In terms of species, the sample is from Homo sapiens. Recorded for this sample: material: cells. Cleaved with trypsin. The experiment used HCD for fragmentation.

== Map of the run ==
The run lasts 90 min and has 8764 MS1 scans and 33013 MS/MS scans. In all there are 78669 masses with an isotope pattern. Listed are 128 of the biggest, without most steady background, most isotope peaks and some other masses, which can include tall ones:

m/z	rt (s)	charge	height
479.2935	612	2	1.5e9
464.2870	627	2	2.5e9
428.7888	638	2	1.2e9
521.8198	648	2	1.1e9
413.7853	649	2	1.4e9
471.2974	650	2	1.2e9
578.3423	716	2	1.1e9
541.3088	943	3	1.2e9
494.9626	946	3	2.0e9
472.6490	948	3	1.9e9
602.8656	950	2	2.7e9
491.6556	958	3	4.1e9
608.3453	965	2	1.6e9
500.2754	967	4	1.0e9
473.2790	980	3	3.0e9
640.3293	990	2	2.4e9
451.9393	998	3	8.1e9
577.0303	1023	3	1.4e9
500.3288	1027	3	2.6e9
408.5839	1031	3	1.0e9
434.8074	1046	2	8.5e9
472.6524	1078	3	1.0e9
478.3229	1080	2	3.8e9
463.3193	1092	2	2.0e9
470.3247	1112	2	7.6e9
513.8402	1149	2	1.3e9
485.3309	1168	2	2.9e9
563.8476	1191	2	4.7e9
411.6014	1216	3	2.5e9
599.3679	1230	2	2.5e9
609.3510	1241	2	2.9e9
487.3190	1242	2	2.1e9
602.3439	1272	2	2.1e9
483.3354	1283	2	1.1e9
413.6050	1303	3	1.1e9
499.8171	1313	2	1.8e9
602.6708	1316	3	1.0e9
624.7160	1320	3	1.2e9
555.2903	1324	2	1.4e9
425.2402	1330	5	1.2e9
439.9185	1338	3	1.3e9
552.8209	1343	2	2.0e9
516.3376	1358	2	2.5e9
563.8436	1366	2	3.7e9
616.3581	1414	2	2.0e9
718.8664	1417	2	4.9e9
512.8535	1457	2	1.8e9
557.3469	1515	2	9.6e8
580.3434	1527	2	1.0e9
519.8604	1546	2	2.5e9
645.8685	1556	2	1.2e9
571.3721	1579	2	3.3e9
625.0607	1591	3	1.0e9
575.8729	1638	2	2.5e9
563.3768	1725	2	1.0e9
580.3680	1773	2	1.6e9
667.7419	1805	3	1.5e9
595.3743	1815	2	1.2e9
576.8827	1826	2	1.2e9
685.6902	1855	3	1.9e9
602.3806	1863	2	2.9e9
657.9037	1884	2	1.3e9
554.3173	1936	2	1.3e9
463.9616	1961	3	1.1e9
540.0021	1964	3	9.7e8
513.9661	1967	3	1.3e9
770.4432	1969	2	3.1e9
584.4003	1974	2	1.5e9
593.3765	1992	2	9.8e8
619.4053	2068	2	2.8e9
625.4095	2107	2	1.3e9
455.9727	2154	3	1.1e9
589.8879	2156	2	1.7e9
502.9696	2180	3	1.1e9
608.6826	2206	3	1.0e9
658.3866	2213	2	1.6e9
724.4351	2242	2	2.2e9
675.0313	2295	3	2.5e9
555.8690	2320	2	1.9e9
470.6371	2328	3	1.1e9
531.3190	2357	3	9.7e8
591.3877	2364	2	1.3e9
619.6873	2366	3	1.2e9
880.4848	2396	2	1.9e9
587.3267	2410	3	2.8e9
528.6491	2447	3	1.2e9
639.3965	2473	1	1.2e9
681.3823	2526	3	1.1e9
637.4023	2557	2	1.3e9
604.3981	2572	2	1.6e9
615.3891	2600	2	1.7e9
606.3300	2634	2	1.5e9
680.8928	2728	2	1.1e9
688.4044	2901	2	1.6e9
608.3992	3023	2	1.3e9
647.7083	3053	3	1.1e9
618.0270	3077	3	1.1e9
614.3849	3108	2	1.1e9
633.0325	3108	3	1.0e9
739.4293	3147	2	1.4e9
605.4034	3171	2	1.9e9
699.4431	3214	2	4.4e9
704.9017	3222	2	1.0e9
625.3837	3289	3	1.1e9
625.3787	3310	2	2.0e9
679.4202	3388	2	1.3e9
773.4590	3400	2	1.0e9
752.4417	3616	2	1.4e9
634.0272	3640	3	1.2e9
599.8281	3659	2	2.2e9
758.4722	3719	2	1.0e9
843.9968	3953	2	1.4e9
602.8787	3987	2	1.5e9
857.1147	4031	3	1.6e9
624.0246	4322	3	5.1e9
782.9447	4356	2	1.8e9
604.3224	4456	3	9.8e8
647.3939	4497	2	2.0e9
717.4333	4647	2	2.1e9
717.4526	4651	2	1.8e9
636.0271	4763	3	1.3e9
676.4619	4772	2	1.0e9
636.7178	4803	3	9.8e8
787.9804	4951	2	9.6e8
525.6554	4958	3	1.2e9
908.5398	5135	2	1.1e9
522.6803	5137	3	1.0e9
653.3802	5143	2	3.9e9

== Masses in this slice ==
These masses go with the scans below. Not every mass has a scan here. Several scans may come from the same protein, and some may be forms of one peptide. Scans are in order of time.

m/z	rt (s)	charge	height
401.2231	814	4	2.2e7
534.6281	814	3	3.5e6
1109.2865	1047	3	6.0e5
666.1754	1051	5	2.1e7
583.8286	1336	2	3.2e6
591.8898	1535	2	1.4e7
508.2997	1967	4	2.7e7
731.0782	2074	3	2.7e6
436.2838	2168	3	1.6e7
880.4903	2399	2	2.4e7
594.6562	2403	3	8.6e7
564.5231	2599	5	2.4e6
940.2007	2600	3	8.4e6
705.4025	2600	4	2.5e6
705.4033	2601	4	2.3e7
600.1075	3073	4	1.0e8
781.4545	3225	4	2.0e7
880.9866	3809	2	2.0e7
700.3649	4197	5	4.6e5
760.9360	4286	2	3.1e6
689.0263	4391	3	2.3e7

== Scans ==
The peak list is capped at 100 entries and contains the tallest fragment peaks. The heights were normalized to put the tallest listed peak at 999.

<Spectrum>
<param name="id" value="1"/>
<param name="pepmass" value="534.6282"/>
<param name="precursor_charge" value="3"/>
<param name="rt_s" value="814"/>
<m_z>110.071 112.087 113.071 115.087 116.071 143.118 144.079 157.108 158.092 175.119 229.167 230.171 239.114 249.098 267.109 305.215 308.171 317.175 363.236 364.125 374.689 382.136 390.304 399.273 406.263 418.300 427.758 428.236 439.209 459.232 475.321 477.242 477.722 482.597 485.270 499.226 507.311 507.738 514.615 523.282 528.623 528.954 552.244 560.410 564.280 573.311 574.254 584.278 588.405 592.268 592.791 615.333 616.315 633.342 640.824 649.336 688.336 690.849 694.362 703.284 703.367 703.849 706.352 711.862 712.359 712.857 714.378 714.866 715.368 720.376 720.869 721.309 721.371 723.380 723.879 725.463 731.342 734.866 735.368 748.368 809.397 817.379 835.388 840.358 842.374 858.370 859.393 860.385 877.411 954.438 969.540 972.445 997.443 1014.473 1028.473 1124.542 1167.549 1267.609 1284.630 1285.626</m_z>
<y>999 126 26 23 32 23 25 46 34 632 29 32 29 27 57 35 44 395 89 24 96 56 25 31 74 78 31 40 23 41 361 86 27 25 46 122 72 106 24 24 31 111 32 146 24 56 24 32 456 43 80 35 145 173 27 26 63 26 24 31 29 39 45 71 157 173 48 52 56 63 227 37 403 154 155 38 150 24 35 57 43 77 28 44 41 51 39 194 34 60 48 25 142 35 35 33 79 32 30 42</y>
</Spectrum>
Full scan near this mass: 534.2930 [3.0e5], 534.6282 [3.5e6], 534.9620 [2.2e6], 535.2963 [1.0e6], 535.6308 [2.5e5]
Annotation: 175.119 (y1) | 633.342 (y5) | 317.175 (y5^2) | 748.368 (y6) | 374.689 (y6^2) | 877.411 (y7) | 439.209 (y7^2) | 1014.473 (y8) | 507.738 (y8^2) | 564.280 (y9^2) | 592.791 (y10^2) | 418.300 (b1) | 475.321 (b2) | 588.405 (b3) | 725.463 (b4) | 363.236 (b4^2) | 427.758 (b5^2) | 969.540 (b6) | 485.270 (b6^2) | 714.378 (b10^2) | 157.108 (y1-H2O) | 158.092 (y1-NH3) | 428.236 (y3-NH3) | 615.333 (y5-H2O) | 616.315 (y5-NH3) | 308.171 (y5-H2O^2) | 731.342 (y6-NH3) | 859.393 (y7-H2O) | 860.385 (y7-NH3) | 997.443 (y8-NH3) | 499.226 (y8-NH3^2) | 1167.549 (y10-NH3) | 584.278 (y10-NH3^2) | 390.304 (a1) | 560.410 (a3) | 528.623 (parent-H2O^3) | 528.954 (parent-NH3^3) | 239.114 (internal HE-CO) | 249.098 (internal HE-H2O) | 267.109 (internal HE) | 364.125 (internal HED-H2O) | 382.136 (internal HED) | 459.232 (internal STNR) | 110.071 (imm. H) | 112.087 (imm. R-NH3) | 305.215 (tag ion)
Assignment: [TMTpro]-LGIHEDSTNRR - 99%
From: Heat shock protein HSP 90-beta (HSP90AB1, P08238)

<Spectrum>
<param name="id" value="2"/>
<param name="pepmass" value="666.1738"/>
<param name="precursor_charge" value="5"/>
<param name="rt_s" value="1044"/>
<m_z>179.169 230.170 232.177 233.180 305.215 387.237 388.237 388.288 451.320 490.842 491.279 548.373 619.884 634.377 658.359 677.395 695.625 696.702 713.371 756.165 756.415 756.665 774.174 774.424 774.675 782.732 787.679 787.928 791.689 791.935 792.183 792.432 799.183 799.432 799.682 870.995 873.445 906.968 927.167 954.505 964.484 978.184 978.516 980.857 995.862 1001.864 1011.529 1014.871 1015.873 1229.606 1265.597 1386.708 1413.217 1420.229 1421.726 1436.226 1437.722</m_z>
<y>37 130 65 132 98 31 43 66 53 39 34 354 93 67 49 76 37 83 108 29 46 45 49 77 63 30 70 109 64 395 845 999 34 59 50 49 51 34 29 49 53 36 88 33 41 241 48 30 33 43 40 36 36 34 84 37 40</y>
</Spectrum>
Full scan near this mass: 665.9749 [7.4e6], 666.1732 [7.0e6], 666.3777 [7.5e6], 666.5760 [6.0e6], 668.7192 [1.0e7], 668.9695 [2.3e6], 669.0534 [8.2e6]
Annotation: 451.320 (y1) | 548.373 (y2) | 490.842 (y3^2) | 619.884 (y5^2) | 677.395 (y6^2) | 634.377 (y8^3) | 491.279 (b2) | 713.371 (b7^2) | 658.359 (b9^3) | 696.702 (b10^3) | 782.732 (b12^3) | 978.516 (b9-NH3^2) | 305.215 (tag ion)
Assignment: [TMTpro]-GEK[TMTpro]EEEDK[TMTpro]DDEEK[TMTpro]PK[TMTpro] at M+1 - 99%
From: Heat shock protein HSP 90-beta (HSP90AB1, P08238) (or a close relative)

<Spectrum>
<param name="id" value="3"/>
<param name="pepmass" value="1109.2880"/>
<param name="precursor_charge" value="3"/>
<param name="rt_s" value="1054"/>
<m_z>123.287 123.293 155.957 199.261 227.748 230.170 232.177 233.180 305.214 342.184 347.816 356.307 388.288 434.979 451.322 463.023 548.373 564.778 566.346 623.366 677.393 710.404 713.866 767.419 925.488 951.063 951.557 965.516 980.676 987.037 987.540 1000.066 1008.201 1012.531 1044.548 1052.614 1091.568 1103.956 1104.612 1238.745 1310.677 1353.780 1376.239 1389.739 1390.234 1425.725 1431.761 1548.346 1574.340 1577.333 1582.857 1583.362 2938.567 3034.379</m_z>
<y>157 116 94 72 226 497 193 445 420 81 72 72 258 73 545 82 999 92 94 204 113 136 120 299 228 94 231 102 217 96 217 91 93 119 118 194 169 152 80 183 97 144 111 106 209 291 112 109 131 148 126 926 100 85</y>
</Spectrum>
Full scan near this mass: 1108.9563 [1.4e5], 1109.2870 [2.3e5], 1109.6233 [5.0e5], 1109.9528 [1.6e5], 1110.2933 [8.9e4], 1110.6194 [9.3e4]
Annotation: 451.322 (y1) | 548.373 (y2) | 980.676 (y3) | 1238.745 (y5) | 1353.780 (y6) | 677.393 (y6^2) | 951.063 (y8^2) | 1052.614 (b4) | 1425.725 (b7) | 987.037 (b9^2) | 1044.548 (b10^2) | 1389.739 (b13^2) | 1000.066 (y9-NH3^2) | 305.214 (tag ion) | 987.540 (b9^2 iso1) | 1390.234 (b13^2 iso1)
Assignment: [TMTpro]-GEK[TMTpro]EEEDK[TMTpro]DDEEK[TMTpro]PK[TMTpro] - 99%
From: Heat shock protein HSP 90-beta (HSP90AB1, P08238) (or a close relative)

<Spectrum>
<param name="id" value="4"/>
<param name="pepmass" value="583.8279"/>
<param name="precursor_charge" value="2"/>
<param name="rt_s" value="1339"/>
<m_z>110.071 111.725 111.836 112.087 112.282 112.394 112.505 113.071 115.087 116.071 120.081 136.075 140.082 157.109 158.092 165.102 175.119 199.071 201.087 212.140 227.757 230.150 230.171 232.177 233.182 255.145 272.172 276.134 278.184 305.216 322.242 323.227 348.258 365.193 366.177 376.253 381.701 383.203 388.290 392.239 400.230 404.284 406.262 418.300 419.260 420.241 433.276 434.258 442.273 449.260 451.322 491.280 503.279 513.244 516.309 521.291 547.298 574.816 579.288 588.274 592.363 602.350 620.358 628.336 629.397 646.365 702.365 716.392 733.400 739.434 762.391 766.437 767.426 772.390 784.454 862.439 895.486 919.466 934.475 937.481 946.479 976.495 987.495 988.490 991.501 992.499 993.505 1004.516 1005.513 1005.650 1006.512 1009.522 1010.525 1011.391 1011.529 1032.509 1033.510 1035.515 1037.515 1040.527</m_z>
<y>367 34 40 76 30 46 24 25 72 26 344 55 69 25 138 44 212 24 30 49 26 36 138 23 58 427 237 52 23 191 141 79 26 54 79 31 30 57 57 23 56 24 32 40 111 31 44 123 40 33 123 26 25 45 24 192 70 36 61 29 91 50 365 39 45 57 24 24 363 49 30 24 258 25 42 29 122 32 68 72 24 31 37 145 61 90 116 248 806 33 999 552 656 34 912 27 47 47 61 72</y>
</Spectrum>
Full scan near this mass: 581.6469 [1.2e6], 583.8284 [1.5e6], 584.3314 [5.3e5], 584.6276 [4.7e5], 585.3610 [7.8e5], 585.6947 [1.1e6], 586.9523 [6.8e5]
Annotation: 175.119 (y1) | 272.172 (y2) | 400.230 (y3) | 547.298 (y4) | 646.365 (y5) | 733.400 (y6) | 434.258 (b1) | 521.291 (b2) | 620.358 (b3) | 767.426 (b4) | 895.486 (b5) | 157.109 (y1-H2O) | 158.092 (y1-NH3) | 255.145 (y2-NH3) | 383.203 (y3-NH3) | 503.279 (b2-H2O) | 602.350 (b3-H2O) | 406.262 (a1) | 592.363 (a3) | 739.434 (a4) | 112.087 (imm. R-NH3) | 120.081 (imm. F) | 305.216 (tag ion)
Assignment: [TMTpro]-ESVFQPR - 99%
From: E3 ubiquitin-protein ligase RNF10 (RNF10, Q8N5U6)

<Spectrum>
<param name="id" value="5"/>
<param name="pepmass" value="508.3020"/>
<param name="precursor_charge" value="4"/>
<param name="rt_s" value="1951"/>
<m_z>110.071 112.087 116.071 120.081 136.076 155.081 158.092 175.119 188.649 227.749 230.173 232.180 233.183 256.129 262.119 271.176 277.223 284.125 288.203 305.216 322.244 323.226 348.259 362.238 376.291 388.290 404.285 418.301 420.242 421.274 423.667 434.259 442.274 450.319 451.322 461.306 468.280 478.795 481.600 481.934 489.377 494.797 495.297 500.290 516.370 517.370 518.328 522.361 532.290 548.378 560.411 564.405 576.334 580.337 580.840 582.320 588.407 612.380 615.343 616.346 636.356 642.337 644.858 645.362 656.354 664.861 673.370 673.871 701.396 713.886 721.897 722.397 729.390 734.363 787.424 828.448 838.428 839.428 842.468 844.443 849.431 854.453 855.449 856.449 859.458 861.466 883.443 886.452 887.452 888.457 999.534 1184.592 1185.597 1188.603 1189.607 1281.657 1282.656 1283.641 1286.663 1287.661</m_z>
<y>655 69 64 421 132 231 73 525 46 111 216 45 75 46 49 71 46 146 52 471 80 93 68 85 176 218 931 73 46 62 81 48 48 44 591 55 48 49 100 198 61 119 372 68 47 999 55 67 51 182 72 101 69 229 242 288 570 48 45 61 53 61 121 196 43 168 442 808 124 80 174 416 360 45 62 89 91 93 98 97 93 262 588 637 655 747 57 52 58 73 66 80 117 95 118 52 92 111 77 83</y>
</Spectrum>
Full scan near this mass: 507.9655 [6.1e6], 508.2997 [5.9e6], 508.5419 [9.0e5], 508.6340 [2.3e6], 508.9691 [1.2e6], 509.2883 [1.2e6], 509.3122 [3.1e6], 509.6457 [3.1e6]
Annotation: 451.322 (y1) | 548.378 (y2) | 421.274 (y4^2) | 580.337 (y7^2) | 644.858 (y8^2) | 673.370 (y9^2) | 721.897 (y10^2) | 481.600 (y10^3) | 404.285 (b1) | 517.370 (b2) | 588.407 (b3) | 636.356 (y8-NH3^2) | 664.861 (y9-NH3^2) | 376.291 (a1) | 489.377 (a2) | 560.411 (a3) | 284.125 (internal PGE) | 110.071 (imm. H) | 112.087 (imm. R-NH3) | 120.081 (imm. F) | 305.216 (tag ion) | 580.840 (y7^2 iso1)
Assignment: [TMTpro]-VLAPGEFGNHRPK[TMTpro] - 99%
From: BMP-2-inducible protein kinase (BMP2K, Q9NSY1)

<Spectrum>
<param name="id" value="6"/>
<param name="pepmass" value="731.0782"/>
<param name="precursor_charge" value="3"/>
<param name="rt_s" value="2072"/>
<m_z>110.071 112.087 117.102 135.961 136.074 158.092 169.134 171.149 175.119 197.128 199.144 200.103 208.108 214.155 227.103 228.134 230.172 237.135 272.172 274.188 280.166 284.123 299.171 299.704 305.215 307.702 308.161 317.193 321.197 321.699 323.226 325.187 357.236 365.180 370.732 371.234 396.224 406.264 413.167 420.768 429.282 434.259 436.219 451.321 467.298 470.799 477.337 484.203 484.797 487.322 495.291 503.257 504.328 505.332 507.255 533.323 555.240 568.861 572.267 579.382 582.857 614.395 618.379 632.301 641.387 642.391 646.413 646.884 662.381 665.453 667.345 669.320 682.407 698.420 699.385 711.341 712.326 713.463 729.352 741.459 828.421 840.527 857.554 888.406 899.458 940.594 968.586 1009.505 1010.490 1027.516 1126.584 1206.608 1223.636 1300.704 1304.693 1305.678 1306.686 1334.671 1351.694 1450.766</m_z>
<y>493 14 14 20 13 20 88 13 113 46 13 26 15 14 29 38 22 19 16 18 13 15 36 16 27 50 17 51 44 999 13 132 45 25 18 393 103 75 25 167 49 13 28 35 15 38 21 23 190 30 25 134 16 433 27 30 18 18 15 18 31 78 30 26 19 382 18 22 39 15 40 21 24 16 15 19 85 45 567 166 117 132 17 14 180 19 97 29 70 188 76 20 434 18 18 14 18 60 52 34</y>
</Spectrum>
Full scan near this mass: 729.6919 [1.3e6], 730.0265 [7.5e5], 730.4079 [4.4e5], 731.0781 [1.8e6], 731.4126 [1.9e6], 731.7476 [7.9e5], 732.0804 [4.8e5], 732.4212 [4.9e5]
Annotation: 175.119 (y1) | 317.193 (y3) | 503.257 (y5) | 632.301 (y6) | 729.352 (y7) | 365.180 (y7^2) | 828.421 (y8) | 899.458 (y9) | 1027.516 (y10) | 1126.584 (y11) | 1223.636 (y12) | 1351.694 (y13) | 1450.766 (y14) | 406.264 (b1) | 505.332 (b2) | 642.391 (b3) | 321.699 (b3^2) | 741.459 (b4) | 371.234 (b4^2) | 840.527 (b5) | 420.768 (b5^2) | 968.586 (b6) | 484.797 (b6^2) | 533.323 (b7^2) | 582.857 (b8^2) | 646.884 (b9^2) | 682.407 (b10^2) | 158.092 (y1-NH3) | 711.341 (y7-H2O) | 712.326 (y7-NH3) | 1009.505 (y10-H2O) | 1010.490 (y10-NH3) | 1206.608 (y12-NH3) | 1334.671 (y13-NH3) | 667.345 (y13-H2O^2) | 487.322 (b2-H2O) | 477.337 (a2) | 614.395 (a3) | 713.463 (a4) | 940.594 (a6) | 169.134 (internal PV-CO) | 171.149 (internal VV-CO) | 197.128 (internal PV) | 199.144 (internal VV) | 200.103 (internal QA) | 227.103 (internal PE) | 228.134 (internal VQ) | 237.135 (internal VH) | 284.123 (internal PEG) | 299.171 (internal VQA) | 325.187 (internal VQP) | 396.224 (internal PVQA) | 413.167 (internal PEGE) | 484.203 (internal PEGEA) | 495.291 (internal PVQAV) | 555.240 (internal PEGEAA) | 110.071 (imm. H) | 112.087 (imm. R-NH3) | 305.215 (tag ion)
Assignment: [TMTpro]-TVHVVQPVQAVPEGEAAR - 99%
From: ETS-related transcription factor Elf-1 (ELF1, P32519)

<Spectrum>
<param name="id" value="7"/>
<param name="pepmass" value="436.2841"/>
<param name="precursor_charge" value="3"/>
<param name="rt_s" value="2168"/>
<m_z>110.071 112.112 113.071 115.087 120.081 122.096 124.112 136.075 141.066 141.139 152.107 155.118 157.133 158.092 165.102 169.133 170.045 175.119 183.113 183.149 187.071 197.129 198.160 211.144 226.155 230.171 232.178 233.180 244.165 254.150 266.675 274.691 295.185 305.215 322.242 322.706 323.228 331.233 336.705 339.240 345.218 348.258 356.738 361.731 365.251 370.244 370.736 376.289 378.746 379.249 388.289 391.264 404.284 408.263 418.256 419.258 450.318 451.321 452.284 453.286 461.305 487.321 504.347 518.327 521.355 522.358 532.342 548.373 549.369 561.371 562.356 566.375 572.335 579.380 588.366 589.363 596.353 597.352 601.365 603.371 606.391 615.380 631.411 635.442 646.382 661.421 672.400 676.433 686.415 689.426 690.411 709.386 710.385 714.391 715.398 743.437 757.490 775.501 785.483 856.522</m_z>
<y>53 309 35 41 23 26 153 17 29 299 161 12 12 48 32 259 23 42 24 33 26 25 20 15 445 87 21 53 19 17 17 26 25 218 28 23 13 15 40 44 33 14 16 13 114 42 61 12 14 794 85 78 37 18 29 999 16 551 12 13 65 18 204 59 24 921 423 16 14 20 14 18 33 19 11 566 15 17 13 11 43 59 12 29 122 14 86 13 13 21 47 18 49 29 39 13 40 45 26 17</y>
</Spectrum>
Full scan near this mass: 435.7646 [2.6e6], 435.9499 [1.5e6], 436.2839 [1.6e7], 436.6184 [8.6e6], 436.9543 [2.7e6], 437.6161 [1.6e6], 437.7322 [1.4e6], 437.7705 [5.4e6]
Annotation: 451.321 (y1) | 522.358 (y2) | 635.442 (y3) | 775.501 (y5) | 419.258 (b1) | 532.342 (b2) | 589.363 (b3) | 672.400 (b4) | 785.483 (b5) | 856.522 (b6) | 757.490 (y5-H2O) | 379.249 (y5-H2O^2) | 572.335 (b3-NH3) | 391.264 (a1) | 504.347 (a2) | 561.371 (a3) | 113.071 (internal GT[Dehydrated]-CO) | 141.066 (internal GT[Dehydrated]) | 169.133 (internal T[Dehydrated]I-CO) | 197.129 (internal T[Dehydrated]I) | 254.150 (internal LGT[Dehydrated]) | 305.215 (tag ion)
Assignment: [TMTpro]-NLGT[Dehydrated]IAK[TMTpro] - 90%
From: Heat shock protein HSP 90-beta (HSP90AB1, P08238) (or a close relative)

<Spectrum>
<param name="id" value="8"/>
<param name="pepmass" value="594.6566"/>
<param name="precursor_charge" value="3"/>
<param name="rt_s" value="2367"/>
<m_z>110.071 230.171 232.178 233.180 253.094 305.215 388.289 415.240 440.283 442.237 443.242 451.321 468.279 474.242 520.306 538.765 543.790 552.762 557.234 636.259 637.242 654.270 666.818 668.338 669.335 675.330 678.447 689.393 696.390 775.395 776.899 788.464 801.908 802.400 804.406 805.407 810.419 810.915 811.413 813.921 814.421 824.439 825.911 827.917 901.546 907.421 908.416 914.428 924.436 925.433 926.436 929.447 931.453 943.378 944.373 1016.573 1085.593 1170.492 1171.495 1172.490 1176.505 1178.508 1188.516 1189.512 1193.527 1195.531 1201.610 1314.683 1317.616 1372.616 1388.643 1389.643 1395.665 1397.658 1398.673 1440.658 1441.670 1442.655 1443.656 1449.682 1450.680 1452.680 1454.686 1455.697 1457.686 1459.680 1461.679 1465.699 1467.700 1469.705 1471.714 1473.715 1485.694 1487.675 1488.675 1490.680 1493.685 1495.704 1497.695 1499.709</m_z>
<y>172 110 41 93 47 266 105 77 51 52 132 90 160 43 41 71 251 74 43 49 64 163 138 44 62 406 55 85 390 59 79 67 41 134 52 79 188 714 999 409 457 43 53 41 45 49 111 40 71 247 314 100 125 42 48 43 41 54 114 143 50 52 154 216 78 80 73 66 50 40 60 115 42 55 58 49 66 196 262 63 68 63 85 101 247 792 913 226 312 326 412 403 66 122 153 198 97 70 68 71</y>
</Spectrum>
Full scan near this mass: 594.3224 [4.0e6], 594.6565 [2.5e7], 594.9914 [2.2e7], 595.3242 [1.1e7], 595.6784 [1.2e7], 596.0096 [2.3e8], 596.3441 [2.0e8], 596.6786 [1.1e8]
Annotation: 451.321 (y1) | 678.447 (y3) | 415.240 (y4^2) | 543.790 (y6^2) | 1201.610 (y7) | 1314.683 (y8) | 468.279 (b1) | 696.390 (b3) | 440.283 (a1) | 305.215 (tag ion)
Assignment: [TMTpro]-YIDQEELNK[TMTpro] plus a sodium ion in place of a proton (+21.982 Da), site not determined - 40% or anything else - 60%
From: Heat shock protein HSP 90-beta (HSP90AB1, P08238) (or a close relative), if the peptide is right

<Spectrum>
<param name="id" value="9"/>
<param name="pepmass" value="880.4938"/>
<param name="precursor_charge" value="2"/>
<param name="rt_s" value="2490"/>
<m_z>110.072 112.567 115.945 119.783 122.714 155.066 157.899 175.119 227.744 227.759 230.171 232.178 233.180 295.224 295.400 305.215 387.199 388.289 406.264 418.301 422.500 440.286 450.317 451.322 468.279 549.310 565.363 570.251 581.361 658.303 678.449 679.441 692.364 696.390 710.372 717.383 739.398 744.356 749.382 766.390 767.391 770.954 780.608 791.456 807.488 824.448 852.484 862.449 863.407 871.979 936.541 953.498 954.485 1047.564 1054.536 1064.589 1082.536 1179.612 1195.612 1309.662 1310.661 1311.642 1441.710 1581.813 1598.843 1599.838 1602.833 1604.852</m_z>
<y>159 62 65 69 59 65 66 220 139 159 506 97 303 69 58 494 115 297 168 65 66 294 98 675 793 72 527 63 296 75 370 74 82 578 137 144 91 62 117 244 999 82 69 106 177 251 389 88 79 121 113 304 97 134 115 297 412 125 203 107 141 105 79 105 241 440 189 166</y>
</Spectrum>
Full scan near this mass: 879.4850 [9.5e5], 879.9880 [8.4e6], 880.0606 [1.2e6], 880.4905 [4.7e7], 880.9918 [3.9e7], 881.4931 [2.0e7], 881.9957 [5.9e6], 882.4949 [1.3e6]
Annotation: 451.322 (y1) | 565.363 (y2) | 678.449 (y3) | 807.488 (y4) | 936.541 (y5) | 1064.589 (y6) | 1179.612 (y7) | 468.279 (b1) | 581.361 (b2) | 696.390 (b3) | 824.448 (b4) | 953.498 (b5) | 1082.536 (b6) | 1195.612 (b7) | 1309.662 (b8) | 1047.564 (y6-NH3) | 440.286 (a1) | 1054.536 (a6) | 871.979 (parent-NH3^2) | 305.215 (tag ion) | 1310.661 (b8 iso1)
Assignment: [TMTpro]-YIDQEELNK[TMTpro] - 99%
From: Heat shock protein HSP 90-beta (HSP90AB1, P08238) (or a close relative)

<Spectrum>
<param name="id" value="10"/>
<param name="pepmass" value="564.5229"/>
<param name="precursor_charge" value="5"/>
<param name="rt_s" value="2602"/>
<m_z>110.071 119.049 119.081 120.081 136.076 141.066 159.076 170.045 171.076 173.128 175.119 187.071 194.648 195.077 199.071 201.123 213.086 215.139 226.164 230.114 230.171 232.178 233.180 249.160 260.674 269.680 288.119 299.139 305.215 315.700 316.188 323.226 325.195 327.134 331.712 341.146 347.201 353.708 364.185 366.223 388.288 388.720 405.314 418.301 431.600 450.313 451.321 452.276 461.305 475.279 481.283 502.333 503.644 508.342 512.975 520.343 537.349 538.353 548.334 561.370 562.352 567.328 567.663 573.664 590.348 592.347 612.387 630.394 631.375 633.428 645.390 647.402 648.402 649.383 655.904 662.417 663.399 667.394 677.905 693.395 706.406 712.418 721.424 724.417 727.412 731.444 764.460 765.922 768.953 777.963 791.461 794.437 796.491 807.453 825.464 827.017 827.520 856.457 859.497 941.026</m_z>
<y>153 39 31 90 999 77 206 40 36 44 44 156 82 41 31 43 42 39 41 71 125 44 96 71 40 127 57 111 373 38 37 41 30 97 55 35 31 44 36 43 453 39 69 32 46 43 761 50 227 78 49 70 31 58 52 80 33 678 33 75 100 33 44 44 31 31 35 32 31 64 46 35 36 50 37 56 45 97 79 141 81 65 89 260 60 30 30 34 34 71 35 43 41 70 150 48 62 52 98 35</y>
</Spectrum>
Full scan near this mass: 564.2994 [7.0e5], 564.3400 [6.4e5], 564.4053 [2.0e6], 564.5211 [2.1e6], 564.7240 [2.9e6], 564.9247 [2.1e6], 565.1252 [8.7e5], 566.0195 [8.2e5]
Annotation: 451.321 (y1) | 226.164 (y1^2) | 538.353 (y2) | 269.680 (y2^2) | 667.394 (y3) | 724.417 (y4) | 825.464 (y5) | 693.395 (b3) | 347.201 (b3^2) | 794.437 (b4) | 677.905 (b6^2) | 452.276 (b6^3) | 721.424 (b7^2) | 481.283 (b7^3) | 777.963 (b8^2) | 859.497 (b9^2) | 941.026 (b10^2) | 520.343 (y2-H2O) | 260.674 (y2-H2O^2) | 649.383 (y3-H2O) | 325.195 (y3-H2O^2) | 706.406 (y4-H2O) | 353.708 (y4-H2O^2) | 807.453 (y5-H2O) | 388.720 (b4-H2O^2) | 712.418 (b7-H2O^2) | 768.953 (b8-H2O^2) | 141.066 (internal TG-H2O) | 159.076 (internal TG) | 173.128 (internal SI-CO) | 187.071 (internal GE) | 201.123 (internal SI) | 215.139 (internal IT) | 230.114 (internal TQ) | 288.119 (internal TGE) | 299.139 (internal YY-CO) | 327.134 (internal YY) | 364.185 (internal SIY) | 561.370 (internal QK[TMTpro]) | 562.352 (internal K[TMTpro]E) | 630.394 (internal QK[TMTpro]S-H2O) | 633.428 (internal K[TMTpro]SI) | 645.390 (internal K[TMTpro]ET-H2O) | 648.402 (internal QK[TMTpro]S) | 662.417 (internal TQK[TMTpro]) | 663.399 (internal K[TMTpro]ET) | 791.461 (internal K[TMTpro]ETQ) | 796.491 (internal K[TMTpro]SIY) | 136.076 (imm. Y) | 305.215 (tag ion)
Assignment: MK[TMTpro]ETQK[TMTpro]SIYYITGESK[TMTpro] - 99%
From: Heat shock protein HSP 90-beta (HSP90AB1, P08238)

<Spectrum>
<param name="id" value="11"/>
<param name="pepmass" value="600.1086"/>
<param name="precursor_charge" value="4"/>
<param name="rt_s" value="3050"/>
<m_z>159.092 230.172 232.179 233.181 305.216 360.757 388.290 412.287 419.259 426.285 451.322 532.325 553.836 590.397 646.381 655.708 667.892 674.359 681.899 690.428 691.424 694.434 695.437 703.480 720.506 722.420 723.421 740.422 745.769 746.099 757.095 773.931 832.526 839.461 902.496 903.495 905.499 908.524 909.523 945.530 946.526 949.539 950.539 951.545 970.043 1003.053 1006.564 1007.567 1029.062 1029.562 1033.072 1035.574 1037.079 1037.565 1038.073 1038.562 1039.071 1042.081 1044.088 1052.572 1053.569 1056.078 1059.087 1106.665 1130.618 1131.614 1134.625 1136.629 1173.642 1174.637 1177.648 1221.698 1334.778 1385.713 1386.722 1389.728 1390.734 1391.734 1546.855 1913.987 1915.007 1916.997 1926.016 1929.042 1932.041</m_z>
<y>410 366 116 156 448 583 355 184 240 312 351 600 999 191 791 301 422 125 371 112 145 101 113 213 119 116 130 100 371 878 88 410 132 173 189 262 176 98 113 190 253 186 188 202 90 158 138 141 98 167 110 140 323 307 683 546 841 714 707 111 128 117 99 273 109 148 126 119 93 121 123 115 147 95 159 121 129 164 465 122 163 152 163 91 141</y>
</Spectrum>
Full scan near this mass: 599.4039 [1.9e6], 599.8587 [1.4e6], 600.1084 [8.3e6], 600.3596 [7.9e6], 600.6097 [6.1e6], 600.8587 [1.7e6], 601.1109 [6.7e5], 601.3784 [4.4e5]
Annotation: 451.322 (y1) | 720.506 (y3) | 360.757 (y3^2) | 1106.665 (y6) | 553.836 (y6^2) | 1221.698 (y7) | 1334.778 (y8) | 667.892 (y8^2) | 1546.855 (y10) | 773.931 (y10^2) | 419.259 (b1) | 426.285 (b2^2) | 532.325 (b4^2) | 646.381 (b6^2) | 681.899 (b7^2) | 839.461 (b9^2) | 590.397 (y2-NH3) | 703.480 (y3-NH3) | 832.526 (y4-NH3) | 159.092 (imm. W) | 305.216 (tag ion)
Assignment: [TMTpro]-NK[TMTpro]PDIDAWELRK[TMTpro] - 99%
From: Cytochrome c oxidase subunit 5A, mitochondrial (COX5A, P20674)

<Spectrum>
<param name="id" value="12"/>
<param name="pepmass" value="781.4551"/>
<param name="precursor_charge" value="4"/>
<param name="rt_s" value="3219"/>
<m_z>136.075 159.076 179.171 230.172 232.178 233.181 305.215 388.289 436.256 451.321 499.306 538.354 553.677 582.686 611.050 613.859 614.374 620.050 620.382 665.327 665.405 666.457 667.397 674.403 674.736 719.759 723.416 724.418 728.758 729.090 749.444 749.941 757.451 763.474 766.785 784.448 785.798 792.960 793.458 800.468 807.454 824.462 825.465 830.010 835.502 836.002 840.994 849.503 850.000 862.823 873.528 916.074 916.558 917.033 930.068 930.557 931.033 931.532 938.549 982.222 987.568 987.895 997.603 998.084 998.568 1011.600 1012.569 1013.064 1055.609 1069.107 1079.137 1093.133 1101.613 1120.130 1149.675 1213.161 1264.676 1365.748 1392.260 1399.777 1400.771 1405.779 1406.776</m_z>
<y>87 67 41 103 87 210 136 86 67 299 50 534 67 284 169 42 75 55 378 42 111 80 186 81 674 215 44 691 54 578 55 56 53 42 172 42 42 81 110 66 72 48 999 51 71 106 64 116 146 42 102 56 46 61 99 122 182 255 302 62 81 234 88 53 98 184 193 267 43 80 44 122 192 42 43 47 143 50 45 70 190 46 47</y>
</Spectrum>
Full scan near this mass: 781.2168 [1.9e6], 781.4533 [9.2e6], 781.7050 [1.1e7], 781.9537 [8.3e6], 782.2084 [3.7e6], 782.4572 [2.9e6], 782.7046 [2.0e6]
Compared with scan 10, this peptide measures about 304.21 Da heavier. Recurring here: scan 10's y1, y2, y3, y4 and y5. Shifted by that mass, divided by the ion's charge: scan 10's b3 to 997.603, b3^2 to 499.306, b6^2 to 830.010, b6^3 to 553.677, b7^2 to 873.528.
Annotation: 451.321 (y1) | 538.354 (y2) | 667.397 (y3) | 724.418 (y4) | 825.465 (y5) | 938.549 (y6) | 1101.613 (y7) | 1264.676 (y8) | 436.256 (b1) | 997.603 (b3) | 499.306 (b3^2) | 613.859 (b5^2) | 830.010 (b6^2) | 553.677 (b6^3) | 873.528 (b7^2) | 582.686 (b7^3) | 930.068 (b8^2) | 620.382 (b8^3) | 1011.600 (b9^2) | 674.736 (b9^3) | 1093.133 (b10^2) | 729.090 (b10^3) | 1149.675 (b11^2) | 766.785 (b11^3) | 800.468 (b12^3) | 807.454 (y5-H2O) | 159.076 (internal TG) | 136.075 (imm. Y) | 305.215 (tag ion)
Assignment: [TMTpro]-MK[TMTpro]ETQK[TMTpro]SIYYITGESK[TMTpro] - 99%
From: Heat shock protein HSP 90-beta (HSP90AB1, P08238)

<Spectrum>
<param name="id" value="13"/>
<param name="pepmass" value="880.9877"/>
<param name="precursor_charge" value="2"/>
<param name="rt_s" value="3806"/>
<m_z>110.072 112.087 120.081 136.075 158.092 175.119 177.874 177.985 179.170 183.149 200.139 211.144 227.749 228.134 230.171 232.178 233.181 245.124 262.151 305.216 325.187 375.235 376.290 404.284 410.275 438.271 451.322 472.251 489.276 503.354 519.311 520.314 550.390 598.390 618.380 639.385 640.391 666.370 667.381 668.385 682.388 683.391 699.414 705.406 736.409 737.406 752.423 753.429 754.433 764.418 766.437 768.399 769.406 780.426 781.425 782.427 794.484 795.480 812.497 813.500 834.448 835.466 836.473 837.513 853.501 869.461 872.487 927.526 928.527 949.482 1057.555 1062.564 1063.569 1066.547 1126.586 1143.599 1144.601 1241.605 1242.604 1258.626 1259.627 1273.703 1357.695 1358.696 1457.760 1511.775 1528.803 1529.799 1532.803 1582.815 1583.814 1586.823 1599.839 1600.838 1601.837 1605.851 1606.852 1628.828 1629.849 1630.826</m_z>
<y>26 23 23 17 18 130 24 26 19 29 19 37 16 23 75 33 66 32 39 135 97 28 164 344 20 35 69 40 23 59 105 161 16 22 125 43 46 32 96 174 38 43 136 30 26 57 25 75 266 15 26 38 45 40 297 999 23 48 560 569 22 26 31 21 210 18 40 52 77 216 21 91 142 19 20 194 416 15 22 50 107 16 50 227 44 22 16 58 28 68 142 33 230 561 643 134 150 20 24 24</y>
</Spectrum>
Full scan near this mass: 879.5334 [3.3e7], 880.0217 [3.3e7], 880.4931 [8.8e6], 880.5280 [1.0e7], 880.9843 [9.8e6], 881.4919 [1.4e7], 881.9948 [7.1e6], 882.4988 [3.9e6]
Annotation: 175.119 (y1) | 262.151 (y2) | 375.235 (y3) | 489.276 (y4) | 699.414 (y6) | 812.497 (y7) | 927.526 (y8) | 1143.599 (y10) | 1258.626 (y11) | 1357.695 (y12) | 404.284 (b1) | 503.354 (b2) | 618.380 (b3) | 705.406 (b4) | 834.448 (b5) | 949.482 (b6) | 1062.564 (b7) | 158.092 (y1-NH3) | 245.124 (y2-NH3) | 472.251 (y4-NH3) | 682.388 (y6-NH3) | 794.484 (y7-H2O) | 795.480 (y7-NH3) | 1241.605 (y11-NH3) | 376.290 (a1) | 325.187 (internal PLN) | 438.271 (internal LPLN) | 112.087 (imm. R-NH3) | 305.216 (tag ion) | 813.500 (y7 iso1) | 1242.604 (y11-NH3 iso1)
Assignment: [TMTpro]-VVDSEDLPLNISR - 65% or [TMTpro]-VVDSEDIPLNLSR - 30%
The I/L forms fit the peaks equally well.
From: Heat shock protein HSP 90-beta (HSP90AB1, P08238) (or a close relative)

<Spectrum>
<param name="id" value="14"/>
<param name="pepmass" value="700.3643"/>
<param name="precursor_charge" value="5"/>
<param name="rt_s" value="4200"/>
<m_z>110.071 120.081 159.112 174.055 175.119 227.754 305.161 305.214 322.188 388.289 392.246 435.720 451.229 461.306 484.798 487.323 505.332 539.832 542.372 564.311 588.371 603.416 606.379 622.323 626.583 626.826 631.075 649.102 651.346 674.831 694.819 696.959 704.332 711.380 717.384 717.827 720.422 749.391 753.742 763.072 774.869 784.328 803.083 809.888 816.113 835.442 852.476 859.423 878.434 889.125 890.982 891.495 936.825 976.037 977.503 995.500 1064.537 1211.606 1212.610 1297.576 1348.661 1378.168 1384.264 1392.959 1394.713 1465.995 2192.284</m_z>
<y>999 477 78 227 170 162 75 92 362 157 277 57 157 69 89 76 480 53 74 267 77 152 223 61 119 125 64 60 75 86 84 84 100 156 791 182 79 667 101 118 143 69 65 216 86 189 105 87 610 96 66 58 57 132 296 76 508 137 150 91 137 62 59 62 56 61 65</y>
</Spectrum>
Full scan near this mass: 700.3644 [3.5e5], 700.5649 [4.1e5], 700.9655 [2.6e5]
Annotation: 175.119 (y1) | 322.188 (y2) | 451.229 (y3) | 564.311 (y4) | 749.391 (y6) | 878.434 (y7) | 977.503 (y8) | 1064.537 (y9) | 1211.606 (y10) | 1348.661 (y11) | 674.831 (y11^2) | 890.982 (y12^2) | 976.037 (y14^2) | 392.246 (b1) | 505.332 (b2) | 606.379 (b3) | 720.422 (b4) | 835.442 (b5) | 1297.576 (b8) | 717.827 (b9^2) | 809.888 (b11^2) | 859.423 (b12^2) | 717.384 (b13^3) | 763.072 (b14^3) | 305.161 (y2-NH3) | 487.323 (b2-H2O) | 588.371 (b3-H2O) | 1394.713 (b19-H2O^2) | 696.959 (parent-NH3^5) | 603.416 (internal AVK[TMTpro]) | 110.071 (imm. H) | 120.081 (imm. F) | 305.214 (tag ion) | 1212.610 (y10 iso1)
Assignment: [TMTpro]-SLTNDW[Dioxidation]EDHLAVK[TMTpro]HFSVEGQLEFR - 85% or anything else - 15%
From: Heat shock protein HSP 90-beta (HSP90AB1, P08238) (or a close relative)

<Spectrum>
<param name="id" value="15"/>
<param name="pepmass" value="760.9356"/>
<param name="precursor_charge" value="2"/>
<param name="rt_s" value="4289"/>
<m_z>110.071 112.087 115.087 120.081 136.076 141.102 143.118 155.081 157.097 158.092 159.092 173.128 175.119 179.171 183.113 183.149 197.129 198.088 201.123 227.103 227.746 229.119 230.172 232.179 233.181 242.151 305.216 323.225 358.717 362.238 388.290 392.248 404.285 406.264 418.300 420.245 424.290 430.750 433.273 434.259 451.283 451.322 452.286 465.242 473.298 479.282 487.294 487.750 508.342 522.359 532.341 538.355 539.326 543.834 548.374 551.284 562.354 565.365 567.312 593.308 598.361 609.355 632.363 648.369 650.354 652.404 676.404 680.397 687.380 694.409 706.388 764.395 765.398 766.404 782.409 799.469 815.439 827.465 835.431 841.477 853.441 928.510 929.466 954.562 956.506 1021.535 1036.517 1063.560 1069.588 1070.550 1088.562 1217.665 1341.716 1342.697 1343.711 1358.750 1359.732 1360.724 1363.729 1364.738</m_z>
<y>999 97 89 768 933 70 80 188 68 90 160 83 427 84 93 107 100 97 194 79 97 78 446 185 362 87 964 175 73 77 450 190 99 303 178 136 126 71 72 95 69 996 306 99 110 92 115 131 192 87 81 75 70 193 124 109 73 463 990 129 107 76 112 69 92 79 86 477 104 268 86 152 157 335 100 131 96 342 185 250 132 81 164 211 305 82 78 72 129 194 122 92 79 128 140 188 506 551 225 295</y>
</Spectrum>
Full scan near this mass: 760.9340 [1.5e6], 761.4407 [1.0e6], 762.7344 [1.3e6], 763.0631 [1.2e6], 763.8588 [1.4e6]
Annotation: 451.322 (y1) | 565.365 (y2) | 694.409 (y3) | 841.477 (y4) | 954.562 (y5) | 1069.588 (y6) | 452.286 (b1) | 567.312 (b2) | 680.397 (b3) | 827.465 (b4) | 956.506 (b5) | 1070.550 (b6) | 676.404 (y3-H2O) | 424.290 (a1) | 652.404 (a3) | 799.469 (a4) | 928.510 (a5) | 120.081 (imm. F) | 305.216 (tag ion)
Assignment: [TMTpro]-FDLFENK[TMTpro] - 99%
From: Heat shock protein HSP 90-beta (HSP90AB1, P08238) (or a close relative)

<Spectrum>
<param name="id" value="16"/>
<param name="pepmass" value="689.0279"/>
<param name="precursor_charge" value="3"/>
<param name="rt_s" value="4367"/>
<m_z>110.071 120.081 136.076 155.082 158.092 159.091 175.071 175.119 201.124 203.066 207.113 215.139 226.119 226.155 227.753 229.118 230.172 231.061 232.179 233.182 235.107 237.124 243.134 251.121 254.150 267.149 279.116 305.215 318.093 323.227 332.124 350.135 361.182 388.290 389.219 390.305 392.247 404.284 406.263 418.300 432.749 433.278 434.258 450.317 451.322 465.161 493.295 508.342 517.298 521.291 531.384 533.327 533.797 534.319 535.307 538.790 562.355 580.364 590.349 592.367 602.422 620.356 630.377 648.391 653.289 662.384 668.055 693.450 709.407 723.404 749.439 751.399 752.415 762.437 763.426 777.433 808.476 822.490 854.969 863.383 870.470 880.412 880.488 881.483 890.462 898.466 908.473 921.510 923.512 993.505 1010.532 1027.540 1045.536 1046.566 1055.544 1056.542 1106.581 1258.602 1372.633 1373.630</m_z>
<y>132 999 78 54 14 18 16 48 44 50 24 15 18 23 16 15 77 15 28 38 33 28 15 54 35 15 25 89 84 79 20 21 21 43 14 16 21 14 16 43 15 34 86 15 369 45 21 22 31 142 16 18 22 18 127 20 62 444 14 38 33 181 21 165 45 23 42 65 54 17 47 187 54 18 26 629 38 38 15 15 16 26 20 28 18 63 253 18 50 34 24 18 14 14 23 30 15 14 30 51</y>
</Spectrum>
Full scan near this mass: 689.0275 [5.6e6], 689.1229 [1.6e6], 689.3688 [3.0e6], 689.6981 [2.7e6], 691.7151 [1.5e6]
Annotation: 451.322 (y1) | 580.364 (y2) | 693.450 (y3) | 808.476 (y4) | 923.512 (y5) | 1010.532 (y6) | 434.258 (b1) | 535.307 (b2) | 648.391 (b3) | 777.433 (b4) | 908.473 (b5) | 1055.544 (b6) | 1372.633 (b9) | 562.355 (y2-H2O) | 993.505 (y6-NH3) | 517.298 (b2-H2O) | 630.377 (b3-H2O) | 890.462 (b5-H2O) | 406.263 (a1) | 749.439 (a4) | 175.071 (internal SD-CO) | 201.124 (internal DI-CO) | 203.066 (internal SD) | 207.113 (internal FS-CO) | 215.139 (internal TL) | 229.118 (internal DI) | 231.061 (internal DD) | 235.107 (internal FS) | 243.134 (internal LE) | 251.121 (internal MF-CO) | 279.116 (internal MF) | 318.093 (internal SDD) | 332.124 (internal FSD-H2O) | 350.135 (internal FSD) | 465.161 (internal FSDD) | 120.081 (imm. F) | 305.215 (tag ion)
Assignment: [TMTpro]-ETLEMFSDDIEK[TMTpro] - 99%
From: E3 ubiquitin-protein ligase RNF10 (RNF10, Q8N5U6)

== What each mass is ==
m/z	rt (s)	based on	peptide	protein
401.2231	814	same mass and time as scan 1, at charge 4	[TMTpro]-LGIHEDSTNRR	HSP90AB1
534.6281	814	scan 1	[TMTpro]-LGIHEDSTNRR	HSP90AB1
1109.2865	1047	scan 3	[TMTpro]-GEK[TMTpro]EEEDK[TMTpro]DDEEK[TMTpro]PK[TMTpro]	HSP90AB1 (or a close relative)
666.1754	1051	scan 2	[TMTpro]-GEK[TMTpro]EEEDK[TMTpro]DDEEK[TMTpro]PK[TMTpro] at M+1	HSP90AB1 (or a close relative)
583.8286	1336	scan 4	[TMTpro]-ESVFQPR	RNF10
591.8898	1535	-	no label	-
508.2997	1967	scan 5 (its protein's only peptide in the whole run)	[TMTpro]-VLAPGEFGNHRPK[TMTpro]	BMP2K (rests on one peptide)
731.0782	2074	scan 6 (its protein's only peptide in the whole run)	[TMTpro]-TVHVVQPVQAVPEGEAAR	ELF1 (rests on one peptide)
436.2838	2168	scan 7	[TMTpro]-NLGT[Dehydrated]IAK[TMTpro]	HSP90AB1 (or a close relative)
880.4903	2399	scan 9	[TMTpro]-YIDQEELNK[TMTpro]	HSP90AB1 (or a close relative)
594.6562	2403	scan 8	[TMTpro]-YIDQEELNK[TMTpro] and a sodium ion in place of a proton (+21.982 Da), position not fixed by the fragments (only a guess)	HSP90AB1 (or a close relative), if the peptide is right
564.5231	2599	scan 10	MK[TMTpro]ETQK[TMTpro]SIYYITGESK[TMTpro]	HSP90AB1
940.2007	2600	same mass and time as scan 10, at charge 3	MK[TMTpro]ETQK[TMTpro]SIYYITGESK[TMTpro]	HSP90AB1
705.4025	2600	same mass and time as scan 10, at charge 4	MK[TMTpro]ETQK[TMTpro]SIYYITGESK[TMTpro]	HSP90AB1
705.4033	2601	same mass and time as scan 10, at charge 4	MK[TMTpro]ETQK[TMTpro]SIYYITGESK[TMTpro]	HSP90AB1
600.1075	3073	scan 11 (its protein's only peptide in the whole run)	[TMTpro]-NK[TMTpro]PDIDAWELRK[TMTpro]	COX5A (rests on one peptide)
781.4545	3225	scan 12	[TMTpro]-MK[TMTpro]ETQK[TMTpro]SIYYITGESK[TMTpro]	HSP90AB1
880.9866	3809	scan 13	[TMTpro]-VVDSEDLPLNISR (I or L uncertain)	HSP90AB1 (or a close relative)
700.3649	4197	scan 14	[TMTpro]-SLTNDW[Dioxidation]EDHLAVK[TMTpro]HFSVEGQLEFR	HSP90AB1 (or a close relative)
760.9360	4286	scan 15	[TMTpro]-FDLFENK[TMTpro]	HSP90AB1 (or a close relative)
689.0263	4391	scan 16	[TMTpro]-ETLEMFSDDIEK[TMTpro]	RNF10

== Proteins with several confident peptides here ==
- Scans 1, 2, 3, 7, 9, 10, 12, 13, 14 and 15: 8 peptides of Heat shock protein HSP 90-beta (HSP90AB1, P08238). These scans cover residues 101-107, 235-249, 276-284, 307-330, 341-347, 380-392, 439-449 and 476-491 of its 724 residues. 6 of the peptides could also come from a close relative. Scan 8 may belong here too.
- Scans 4 and 16: 2 peptides of E3 ubiquitin-protein ligase RNF10 (RNF10, Q8N5U6). These scans cover residues 411-417 and 588-599 of its 811 residues.